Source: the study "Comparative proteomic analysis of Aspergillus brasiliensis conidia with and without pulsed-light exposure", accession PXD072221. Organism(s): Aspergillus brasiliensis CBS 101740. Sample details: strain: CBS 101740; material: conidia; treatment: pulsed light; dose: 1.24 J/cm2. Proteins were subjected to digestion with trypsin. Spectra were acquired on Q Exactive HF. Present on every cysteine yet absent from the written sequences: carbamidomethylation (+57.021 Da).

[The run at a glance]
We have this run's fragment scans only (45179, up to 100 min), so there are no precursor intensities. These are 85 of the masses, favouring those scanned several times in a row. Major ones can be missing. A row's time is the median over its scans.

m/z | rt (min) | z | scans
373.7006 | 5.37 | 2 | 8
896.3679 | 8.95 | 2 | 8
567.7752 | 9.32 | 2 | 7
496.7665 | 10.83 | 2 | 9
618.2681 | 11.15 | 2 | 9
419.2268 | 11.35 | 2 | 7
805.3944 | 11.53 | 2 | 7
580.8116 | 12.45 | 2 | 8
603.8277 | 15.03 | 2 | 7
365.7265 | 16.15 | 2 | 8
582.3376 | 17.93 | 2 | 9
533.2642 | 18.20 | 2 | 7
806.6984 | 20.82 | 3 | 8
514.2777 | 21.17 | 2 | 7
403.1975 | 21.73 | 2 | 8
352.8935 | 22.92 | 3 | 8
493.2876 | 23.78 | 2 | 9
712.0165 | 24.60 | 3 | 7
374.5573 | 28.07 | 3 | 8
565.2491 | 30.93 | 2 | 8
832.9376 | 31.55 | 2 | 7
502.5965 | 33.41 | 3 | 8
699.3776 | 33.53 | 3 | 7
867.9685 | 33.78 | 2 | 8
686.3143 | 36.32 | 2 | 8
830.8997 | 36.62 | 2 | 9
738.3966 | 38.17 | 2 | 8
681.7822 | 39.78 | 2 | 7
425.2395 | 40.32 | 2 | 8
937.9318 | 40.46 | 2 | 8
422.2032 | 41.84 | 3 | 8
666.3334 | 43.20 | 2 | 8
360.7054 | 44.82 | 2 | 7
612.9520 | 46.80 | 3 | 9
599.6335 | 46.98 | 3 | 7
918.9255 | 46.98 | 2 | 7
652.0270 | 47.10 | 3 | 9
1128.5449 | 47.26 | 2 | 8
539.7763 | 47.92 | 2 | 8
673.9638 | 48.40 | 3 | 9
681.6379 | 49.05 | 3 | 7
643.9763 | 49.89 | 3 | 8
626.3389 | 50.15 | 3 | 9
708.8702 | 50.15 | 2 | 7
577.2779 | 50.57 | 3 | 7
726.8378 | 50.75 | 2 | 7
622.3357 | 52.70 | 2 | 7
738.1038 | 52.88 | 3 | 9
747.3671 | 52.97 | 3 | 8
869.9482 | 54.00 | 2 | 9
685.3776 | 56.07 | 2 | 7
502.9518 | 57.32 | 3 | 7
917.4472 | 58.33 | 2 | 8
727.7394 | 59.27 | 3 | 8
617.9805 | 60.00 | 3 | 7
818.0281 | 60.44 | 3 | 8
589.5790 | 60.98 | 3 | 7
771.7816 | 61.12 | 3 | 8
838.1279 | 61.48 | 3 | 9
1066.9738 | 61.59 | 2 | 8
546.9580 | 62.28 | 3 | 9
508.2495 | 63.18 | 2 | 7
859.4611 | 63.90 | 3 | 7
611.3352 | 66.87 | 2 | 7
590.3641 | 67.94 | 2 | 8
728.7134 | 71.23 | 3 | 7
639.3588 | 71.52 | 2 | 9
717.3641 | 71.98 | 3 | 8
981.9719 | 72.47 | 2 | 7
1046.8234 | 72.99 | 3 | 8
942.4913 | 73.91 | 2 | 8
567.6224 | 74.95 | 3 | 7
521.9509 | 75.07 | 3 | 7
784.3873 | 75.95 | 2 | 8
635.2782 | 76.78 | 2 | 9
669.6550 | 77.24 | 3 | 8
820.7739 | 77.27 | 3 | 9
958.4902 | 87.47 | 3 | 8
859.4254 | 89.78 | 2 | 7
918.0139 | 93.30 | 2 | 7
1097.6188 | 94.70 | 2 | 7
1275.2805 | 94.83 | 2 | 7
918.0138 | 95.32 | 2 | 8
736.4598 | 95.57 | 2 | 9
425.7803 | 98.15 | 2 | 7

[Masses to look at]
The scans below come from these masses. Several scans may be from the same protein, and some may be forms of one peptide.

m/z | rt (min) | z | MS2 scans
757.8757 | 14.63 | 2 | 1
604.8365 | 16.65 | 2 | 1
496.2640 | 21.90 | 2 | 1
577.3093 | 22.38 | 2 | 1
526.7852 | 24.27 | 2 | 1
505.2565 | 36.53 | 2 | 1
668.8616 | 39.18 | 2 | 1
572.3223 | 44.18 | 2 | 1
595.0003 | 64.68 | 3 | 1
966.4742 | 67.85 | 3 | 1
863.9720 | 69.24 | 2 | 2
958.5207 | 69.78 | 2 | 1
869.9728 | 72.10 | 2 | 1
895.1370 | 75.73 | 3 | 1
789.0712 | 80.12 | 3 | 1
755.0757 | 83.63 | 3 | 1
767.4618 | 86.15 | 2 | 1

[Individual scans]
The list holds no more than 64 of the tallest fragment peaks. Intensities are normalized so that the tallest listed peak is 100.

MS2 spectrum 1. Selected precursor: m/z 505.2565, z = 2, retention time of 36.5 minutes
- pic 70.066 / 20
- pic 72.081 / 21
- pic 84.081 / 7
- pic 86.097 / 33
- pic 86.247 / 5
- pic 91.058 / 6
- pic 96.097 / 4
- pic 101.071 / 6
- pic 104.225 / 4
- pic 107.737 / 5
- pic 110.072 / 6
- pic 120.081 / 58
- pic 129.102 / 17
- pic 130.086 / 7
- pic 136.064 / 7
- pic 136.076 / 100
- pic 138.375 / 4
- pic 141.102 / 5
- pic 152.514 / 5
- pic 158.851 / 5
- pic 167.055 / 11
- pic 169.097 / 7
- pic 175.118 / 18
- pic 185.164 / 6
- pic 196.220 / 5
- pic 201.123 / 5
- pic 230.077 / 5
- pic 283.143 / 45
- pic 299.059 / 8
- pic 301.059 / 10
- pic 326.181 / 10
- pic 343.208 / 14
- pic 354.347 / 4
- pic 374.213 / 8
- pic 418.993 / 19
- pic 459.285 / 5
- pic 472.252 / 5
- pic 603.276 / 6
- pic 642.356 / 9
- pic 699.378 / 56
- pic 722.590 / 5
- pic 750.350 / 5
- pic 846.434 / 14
Top hit: YFGGIEPAR, probability 0.99
Labelled peaks:
70.066 → immonium P
86.097 → immonium L/I
120.081 → immonium F
136.076 → immonium Y
141.102 → int PA-28
169.097 → int PA
175.118 → y1
283.143 → a2
326.181 → y3-17
343.208 → y3
472.252 → y4
642.356 → y6
699.378 → y7

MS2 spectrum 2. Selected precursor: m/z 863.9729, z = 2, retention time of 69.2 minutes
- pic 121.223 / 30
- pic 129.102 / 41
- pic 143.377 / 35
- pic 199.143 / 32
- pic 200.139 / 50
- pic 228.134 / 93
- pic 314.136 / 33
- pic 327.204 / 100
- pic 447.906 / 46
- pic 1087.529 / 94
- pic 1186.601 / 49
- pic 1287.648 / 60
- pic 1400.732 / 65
Top hit: NLVLTVNLDTSPVEGR, probability 0.90
Labelled peaks:
200.139 → a2
228.134 → b2
327.204 → b3
1087.529 → y10
1186.601 → y11
1287.648 → y12
1400.732 → y13

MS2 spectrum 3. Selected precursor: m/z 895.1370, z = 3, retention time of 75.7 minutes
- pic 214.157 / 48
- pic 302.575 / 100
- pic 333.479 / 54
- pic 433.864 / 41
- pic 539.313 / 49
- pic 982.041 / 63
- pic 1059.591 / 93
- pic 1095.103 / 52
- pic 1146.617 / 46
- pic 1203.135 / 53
Top hit: YNDTAGVQLQMLSAIPPGPVEGLRR as its M+1 isotope, probability 0.35; else YN(+0.98)DTAGVQLQMLSAIPPGPVEGLRR, probability 0.20
The extra dalton could be deamidation or an isotope peak.
Labelled peaks for the first candidate:
539.313 → y10^2
1059.591 → y20^2
1095.103 → y21^2
1203.135 → y23^2

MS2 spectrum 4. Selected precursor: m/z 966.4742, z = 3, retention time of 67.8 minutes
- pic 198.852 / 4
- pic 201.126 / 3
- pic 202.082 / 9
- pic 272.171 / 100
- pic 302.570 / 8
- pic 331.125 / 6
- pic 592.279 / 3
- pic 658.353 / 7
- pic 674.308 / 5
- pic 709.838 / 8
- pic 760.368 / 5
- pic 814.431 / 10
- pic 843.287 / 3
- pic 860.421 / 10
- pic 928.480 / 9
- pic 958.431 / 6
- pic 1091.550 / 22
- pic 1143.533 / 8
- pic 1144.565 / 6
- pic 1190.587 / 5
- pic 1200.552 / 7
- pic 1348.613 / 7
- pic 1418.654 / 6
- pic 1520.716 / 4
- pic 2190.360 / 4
Top hit: NSEPYRIPADGFATSTVYNGVSLADPR, probability 0.99
Labelled peaks:
202.082 → b2
272.171 → y2
331.125 → b3
592.279 → b11-17^2
658.353 → y6
674.308 → b12^2
709.838 → b13^2
760.368 → b14^2
814.431 → y8
860.421 → b7
928.480 → y9
1091.550 → y10
1143.533 → b10
1200.552 → b11
1418.654 → b13

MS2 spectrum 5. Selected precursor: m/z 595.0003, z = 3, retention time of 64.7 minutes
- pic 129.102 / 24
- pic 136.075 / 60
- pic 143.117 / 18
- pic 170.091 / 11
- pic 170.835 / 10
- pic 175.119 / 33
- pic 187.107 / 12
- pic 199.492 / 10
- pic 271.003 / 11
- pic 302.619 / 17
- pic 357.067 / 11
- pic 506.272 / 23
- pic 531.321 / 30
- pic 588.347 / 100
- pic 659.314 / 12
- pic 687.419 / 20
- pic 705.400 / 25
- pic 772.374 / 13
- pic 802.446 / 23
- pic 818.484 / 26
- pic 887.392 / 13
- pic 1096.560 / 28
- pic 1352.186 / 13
Top hit: GLQVHGLIYDVGSGVLR, probability 0.90
Labelled peaks:
136.075 → immonium Y
143.117 → a2
175.119 → y1
531.321 → y5
588.347 → y6
687.419 → y7
705.400 → b7
802.446 → y8
818.484 → b8
1096.560 → b10

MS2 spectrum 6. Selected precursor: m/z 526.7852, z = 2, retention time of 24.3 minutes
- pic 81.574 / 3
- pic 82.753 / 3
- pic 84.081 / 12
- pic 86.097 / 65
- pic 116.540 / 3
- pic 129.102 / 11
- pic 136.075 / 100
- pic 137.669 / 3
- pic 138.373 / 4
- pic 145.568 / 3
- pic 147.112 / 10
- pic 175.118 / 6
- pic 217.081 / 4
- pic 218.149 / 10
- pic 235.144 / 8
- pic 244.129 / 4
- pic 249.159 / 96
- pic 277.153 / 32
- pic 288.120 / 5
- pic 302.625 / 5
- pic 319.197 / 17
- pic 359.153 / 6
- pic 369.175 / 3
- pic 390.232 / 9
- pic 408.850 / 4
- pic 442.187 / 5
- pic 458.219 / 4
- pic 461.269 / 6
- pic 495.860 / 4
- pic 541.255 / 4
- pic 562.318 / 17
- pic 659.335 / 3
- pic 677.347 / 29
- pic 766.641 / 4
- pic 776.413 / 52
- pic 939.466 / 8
Top hit: LYVDTAATAK, probability 0.99
Labelled peaks:
84.081 → immonium K-17
86.097 → immonium L/I
129.102 → y1-18
136.075 → immonium Y
147.112 → y1
217.081 → int DT
218.149 → y2
244.129 → int TAA
249.159 → a2
277.153 → b2
288.120 → int DTA
319.197 → y3
359.153 → int DTAA
390.232 → y4
461.269 → y5
562.318 → y6
659.335 → y7-18
677.347 → y7
776.413 → y8
939.466 → y9

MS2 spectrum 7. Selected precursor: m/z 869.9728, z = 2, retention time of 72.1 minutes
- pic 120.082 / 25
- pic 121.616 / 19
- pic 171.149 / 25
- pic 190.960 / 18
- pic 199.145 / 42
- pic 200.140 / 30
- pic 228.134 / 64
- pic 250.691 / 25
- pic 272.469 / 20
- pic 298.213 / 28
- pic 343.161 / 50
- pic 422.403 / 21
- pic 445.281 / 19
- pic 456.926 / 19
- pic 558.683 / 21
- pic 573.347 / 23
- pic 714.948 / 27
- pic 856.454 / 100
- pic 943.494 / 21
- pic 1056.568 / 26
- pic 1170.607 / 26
Top hit: NLDLLNSLPADQANLK, probability 0.90
Labelled peaks:
200.140 → a2
228.134 → b2
343.161 → b3
445.281 → y4
573.347 → y5
856.454 → y8
1056.568 → y10
1170.607 → y11

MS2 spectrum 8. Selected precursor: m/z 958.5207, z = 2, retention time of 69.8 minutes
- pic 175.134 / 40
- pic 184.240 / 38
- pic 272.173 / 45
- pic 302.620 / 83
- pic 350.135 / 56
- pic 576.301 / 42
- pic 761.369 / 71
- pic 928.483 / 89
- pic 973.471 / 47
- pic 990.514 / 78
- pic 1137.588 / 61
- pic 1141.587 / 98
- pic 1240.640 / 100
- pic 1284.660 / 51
Top hit: YADILVVNVSSPNTPGLR as its M+1 isotope, probability 0.90
Labelled peaks:
350.135 → b3
576.301 → b5
928.483 → y9
1141.587 → y11

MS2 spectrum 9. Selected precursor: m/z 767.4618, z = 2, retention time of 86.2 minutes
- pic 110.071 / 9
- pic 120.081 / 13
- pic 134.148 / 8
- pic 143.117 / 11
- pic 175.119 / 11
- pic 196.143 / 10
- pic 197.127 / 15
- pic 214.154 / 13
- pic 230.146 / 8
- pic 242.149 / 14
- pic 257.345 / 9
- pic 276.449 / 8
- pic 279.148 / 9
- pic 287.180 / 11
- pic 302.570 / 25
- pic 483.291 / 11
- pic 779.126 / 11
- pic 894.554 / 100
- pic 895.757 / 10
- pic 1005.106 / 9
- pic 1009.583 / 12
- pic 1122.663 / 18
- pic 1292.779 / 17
Top hit: QLGILDPWLLPLR, probability 0.90
Labelled peaks:
175.119 → y1
214.154 → a2
242.149 → b2
894.554 → y7
1009.583 → y8
1122.663 → y9
1292.779 → y11

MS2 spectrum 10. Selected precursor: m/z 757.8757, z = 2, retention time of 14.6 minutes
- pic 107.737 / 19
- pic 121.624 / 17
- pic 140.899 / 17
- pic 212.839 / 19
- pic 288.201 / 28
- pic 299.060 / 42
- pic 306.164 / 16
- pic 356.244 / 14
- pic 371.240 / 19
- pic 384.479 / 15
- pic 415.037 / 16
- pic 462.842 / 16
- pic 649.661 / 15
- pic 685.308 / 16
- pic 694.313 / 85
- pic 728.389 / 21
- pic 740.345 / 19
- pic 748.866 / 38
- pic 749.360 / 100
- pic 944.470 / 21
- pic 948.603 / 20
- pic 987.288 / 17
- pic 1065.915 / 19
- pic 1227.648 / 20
Top hit: QQEGKSEDEIPVR, probability 0.90
Labelled peaks:
371.240 → y3
728.389 → y6
748.866 → prec-18^2
749.360 → prec-17^2
944.470 → y8

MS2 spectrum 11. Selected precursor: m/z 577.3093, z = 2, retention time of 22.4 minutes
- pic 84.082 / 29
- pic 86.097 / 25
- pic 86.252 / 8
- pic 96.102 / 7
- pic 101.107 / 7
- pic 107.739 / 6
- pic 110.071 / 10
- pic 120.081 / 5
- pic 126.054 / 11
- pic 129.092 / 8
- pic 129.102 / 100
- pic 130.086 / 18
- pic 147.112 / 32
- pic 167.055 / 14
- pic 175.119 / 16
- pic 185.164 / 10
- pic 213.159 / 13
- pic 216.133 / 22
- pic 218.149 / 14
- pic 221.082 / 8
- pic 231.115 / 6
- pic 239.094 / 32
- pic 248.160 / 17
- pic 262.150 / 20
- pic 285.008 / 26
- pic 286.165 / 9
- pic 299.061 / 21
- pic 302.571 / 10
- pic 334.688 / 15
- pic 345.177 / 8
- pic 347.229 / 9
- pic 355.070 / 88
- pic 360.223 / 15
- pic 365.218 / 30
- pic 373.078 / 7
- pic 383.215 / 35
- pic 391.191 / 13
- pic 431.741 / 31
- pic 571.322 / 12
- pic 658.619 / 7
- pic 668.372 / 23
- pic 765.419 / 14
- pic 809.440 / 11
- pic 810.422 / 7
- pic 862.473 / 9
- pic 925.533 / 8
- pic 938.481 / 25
Top hit: SKEFDSIVTK, probability 0.99
Labelled peaks:
84.082 → immonium K-17
86.097 → immonium L/I
101.107 → immonium K
120.081 → immonium F
129.102 → y1-18
130.086 → y1-17
147.112 → y1
216.133 → b2
248.160 → y2
345.177 → b3
347.229 → y3
809.440 → y7
938.481 → y8

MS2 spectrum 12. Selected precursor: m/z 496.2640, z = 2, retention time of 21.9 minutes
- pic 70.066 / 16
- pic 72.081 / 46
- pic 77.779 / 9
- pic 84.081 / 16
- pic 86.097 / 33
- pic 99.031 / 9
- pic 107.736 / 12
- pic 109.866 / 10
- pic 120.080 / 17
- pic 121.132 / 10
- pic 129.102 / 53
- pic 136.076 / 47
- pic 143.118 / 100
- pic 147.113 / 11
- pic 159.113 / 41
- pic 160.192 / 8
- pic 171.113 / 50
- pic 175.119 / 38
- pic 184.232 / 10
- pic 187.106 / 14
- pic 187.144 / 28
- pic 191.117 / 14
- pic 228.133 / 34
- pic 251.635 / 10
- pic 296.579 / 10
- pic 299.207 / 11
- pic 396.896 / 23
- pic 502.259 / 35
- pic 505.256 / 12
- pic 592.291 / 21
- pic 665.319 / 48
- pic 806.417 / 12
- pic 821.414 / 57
Top hit: AVGVYPTER, probability 0.85
Labelled peaks:
70.066 → immonium P
72.081 → immonium V
136.076 → immonium Y
143.118 → a2
171.113 → b2
175.119 → y1
228.133 → b3
251.635 → y4^2
502.259 → y4
665.319 → y5
821.414 → y7

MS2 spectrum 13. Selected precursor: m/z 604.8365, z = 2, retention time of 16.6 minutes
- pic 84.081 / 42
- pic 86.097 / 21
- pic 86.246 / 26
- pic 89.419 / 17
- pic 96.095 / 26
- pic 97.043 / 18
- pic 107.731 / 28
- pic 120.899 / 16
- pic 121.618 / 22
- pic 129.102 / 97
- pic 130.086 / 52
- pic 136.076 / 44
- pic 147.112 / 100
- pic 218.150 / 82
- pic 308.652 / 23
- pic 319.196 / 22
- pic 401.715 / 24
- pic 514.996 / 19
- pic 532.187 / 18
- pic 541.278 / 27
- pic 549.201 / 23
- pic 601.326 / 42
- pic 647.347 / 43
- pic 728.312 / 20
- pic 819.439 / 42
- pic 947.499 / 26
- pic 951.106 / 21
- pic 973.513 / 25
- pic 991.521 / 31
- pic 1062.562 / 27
Compared with scan 6, this peptide measures about 156.10 Da heavier. The peaks in common include scan 6's y1, y2 and y3.
Top hit: RLYVDTAATAK, probability 0.99
Labelled peaks:
84.081 → immonium K-17
86.097 → immonium L/I
129.102 → y1-18
130.086 → y1-17
136.076 → immonium Y
147.112 → y1
218.150 → y2
319.196 → y3
401.715 → b7-17^2
647.347 → b5
819.439 → b7
973.513 → b9-18
991.521 → b9
1062.562 → b10

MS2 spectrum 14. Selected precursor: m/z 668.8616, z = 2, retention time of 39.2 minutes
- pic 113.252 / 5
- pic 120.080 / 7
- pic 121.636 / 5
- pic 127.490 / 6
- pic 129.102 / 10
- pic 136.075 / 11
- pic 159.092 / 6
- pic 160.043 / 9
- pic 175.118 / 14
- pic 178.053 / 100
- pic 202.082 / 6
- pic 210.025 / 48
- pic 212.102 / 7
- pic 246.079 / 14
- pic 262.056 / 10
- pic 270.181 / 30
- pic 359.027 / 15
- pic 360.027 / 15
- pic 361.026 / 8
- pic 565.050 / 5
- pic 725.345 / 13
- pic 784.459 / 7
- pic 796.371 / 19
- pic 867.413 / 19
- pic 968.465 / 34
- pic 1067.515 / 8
Top hit: VGIVTAAGYTDAAK, probability 0.90
Labelled peaks:
129.102 → a2
136.075 → immonium Y
270.181 → b3
725.345 → y7
796.371 → y8
867.413 → y9
968.465 → y10

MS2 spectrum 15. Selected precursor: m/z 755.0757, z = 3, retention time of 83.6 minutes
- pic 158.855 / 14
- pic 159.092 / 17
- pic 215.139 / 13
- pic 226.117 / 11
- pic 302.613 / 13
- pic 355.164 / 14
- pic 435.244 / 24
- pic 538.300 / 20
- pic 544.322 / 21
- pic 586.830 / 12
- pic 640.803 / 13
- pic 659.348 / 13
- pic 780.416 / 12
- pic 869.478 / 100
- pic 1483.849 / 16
Top hit: ELPQVNVPEQFLPLDLNAAR, probability 0.60
Labelled peaks:
215.139 → a2
226.117 → int PQ
435.244 → y8^2
538.300 → int PQVNV
544.322 → y5
659.348 → y6
780.416 → b7
869.478 → y8

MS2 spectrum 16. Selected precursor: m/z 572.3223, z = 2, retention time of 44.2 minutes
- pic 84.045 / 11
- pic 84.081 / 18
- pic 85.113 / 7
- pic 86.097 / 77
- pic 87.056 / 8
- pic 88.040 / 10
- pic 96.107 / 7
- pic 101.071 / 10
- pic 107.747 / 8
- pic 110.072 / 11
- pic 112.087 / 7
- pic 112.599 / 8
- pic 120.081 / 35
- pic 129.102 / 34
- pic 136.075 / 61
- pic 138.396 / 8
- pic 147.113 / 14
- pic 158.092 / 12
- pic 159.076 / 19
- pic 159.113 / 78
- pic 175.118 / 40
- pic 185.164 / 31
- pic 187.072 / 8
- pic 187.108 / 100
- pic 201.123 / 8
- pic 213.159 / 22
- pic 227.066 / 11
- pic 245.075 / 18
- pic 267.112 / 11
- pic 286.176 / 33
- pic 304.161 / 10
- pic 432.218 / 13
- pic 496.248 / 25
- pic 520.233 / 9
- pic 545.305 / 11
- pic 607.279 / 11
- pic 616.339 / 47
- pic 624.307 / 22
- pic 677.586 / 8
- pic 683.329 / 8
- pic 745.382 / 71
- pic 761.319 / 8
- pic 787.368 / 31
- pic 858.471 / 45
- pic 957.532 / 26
Top hit: SVVLEAIQER, probability 0.99
Labelled peaks:
84.045 → immonium E-18
86.097 → immonium L/I
101.071 → immonium Q
112.087 → immonium R-17
158.092 → y1-17
159.113 → a2
175.118 → y1
185.164 → int VL-28
187.108 → b2
213.159 → int VL
286.176 → b3
304.161 → y2
432.218 → y3
545.305 → y4
616.339 → y5
745.382 → y6
858.471 → y7
957.532 → y8

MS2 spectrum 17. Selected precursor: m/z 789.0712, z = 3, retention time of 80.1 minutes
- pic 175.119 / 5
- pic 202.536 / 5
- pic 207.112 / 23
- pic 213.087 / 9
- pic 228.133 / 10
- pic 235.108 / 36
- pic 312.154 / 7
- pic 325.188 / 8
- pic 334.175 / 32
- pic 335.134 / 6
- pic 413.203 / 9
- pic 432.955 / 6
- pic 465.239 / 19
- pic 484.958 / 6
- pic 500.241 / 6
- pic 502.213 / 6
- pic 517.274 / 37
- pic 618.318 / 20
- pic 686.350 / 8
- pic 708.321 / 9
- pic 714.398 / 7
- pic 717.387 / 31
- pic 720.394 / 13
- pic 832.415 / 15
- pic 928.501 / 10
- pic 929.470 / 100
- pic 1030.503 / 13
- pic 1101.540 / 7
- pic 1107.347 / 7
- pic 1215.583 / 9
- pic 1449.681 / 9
Top hit: SFVVGELALAYNATPDVTPGSTR, probability 0.99
Labelled peaks:
175.119 → y1
207.112 → a2
213.087 → int PD
235.108 → b2
312.154 → int PDV
334.175 → b3
413.203 → int TPDV
465.239 → y9^2
500.241 → y5-17
517.274 → y5
618.318 → y6
717.387 → y7
832.415 → y8
929.470 → y9
1030.503 → y10
1101.540 → y11
1215.583 → y12
1449.681 → y14

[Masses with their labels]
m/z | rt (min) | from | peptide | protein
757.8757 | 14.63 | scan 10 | QQEGKSEDEIPVR | K Homology domain-containing protein (A0A1L9V1Q4)
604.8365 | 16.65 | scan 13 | RLYVDTAATAK | 6-methylsalicylate decarboxylase (A0A1L9U3N5)
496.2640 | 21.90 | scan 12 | AVGVYPTER | IMP-specific 5'-nucleotidase 1 (A0A1L9U987)
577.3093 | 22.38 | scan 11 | SKEFDSIVTK | K Homology domain-containing protein (A0A1L9V1Q4)
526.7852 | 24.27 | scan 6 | LYVDTAATAK | 6-methylsalicylate decarboxylase (A0A1L9U3N5)
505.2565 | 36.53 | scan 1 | YFGGIEPAR | IMP-specific 5'-nucleotidase 1 (A0A1L9U987)
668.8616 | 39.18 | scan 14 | VGIVTAAGYTDAAK | IMP-specific 5'-nucleotidase 1 (A0A1L9U987)
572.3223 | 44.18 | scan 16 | SVVLEAIQER | Carbonic anhydrase (A0A1L9UD93)
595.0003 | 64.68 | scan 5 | GLQVHGLIYDVGSGVLR | Carbonic anhydrase (A0A1L9UD93)
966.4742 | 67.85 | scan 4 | NSEPYRIPADGFATSTVYNGVSLADPR | 6-methylsalicylate decarboxylase (A0A1L9U3N5)
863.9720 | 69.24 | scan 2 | NLVLTVNLDTSPVEGR | MHD domain-containing protein (A0A1L9UPM9)
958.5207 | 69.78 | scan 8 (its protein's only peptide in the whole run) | YADILVVNVSSPNTPGLR as its M+1 isotope | Dihydroorotate dehydrogenase (quinone), mitochondrial (A0A1L9UXN7) (rests on one peptide)
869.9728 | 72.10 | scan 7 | NLDLLNSLPADQANLK | Carbonic anhydrase (A0A1L9UD93)
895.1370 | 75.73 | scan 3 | YNDTAGVQLQMLSAIPPGPVEGLRR as its M+1 isotope (only a guess) | 6-methylsalicylate decarboxylase (A0A1L9U3N5), if the peptide is right
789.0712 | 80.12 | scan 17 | SFVVGELALAYNATPDVTPGSTR | MHD domain-containing protein (A0A1L9UPM9)
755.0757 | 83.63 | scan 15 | ELPQVNVPEQFLPLDLNAAR (uncertain) | Uncharacterized protein (A0A1L9V373), if the peptide is right
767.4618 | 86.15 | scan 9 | QLGILDPWLLPLR | Carbonic anhydrase (A0A1L9UD93)

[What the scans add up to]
- Scans 1, 12 and 14: 3 peptides of IMP-specific 5'-nucleotidase 1 (ASPBRDRAFT_210144, A0A1L9U987). These scans cover residues 185-198, 296-304 and 360-368 of its 418 residues.
- Scans 2 and 17: 2 peptides of MHD domain-containing protein (ASPBRDRAFT_53717, A0A1L9UPM9). These scans cover residues 593-615 and 720-735 of its 860 residues.
- Scans 4, 6 and 13: 3 peptides of 6-methylsalicylate decarboxylase (ASPBRDRAFT_35316, A0A1L9U3N5). These scans cover residues 119-145 and 248-258 of its 335 residues. Scan 3 may belong here too.
- Scans 5, 7, 9 and 16: 4 peptides of Carbonic anhydrase (ASPBRDRAFT_131418, A0A1L9UD93). These scans cover residues 177-189, 195-210 and 227-253 of its 275 residues.
- Scans 10 and 11: 2 peptides of K Homology domain-containing protein (ASPBRDRAFT_249788, A0A1L9V1Q4). These scans cover residues 662-674 and 957-966 of its 1311 residues.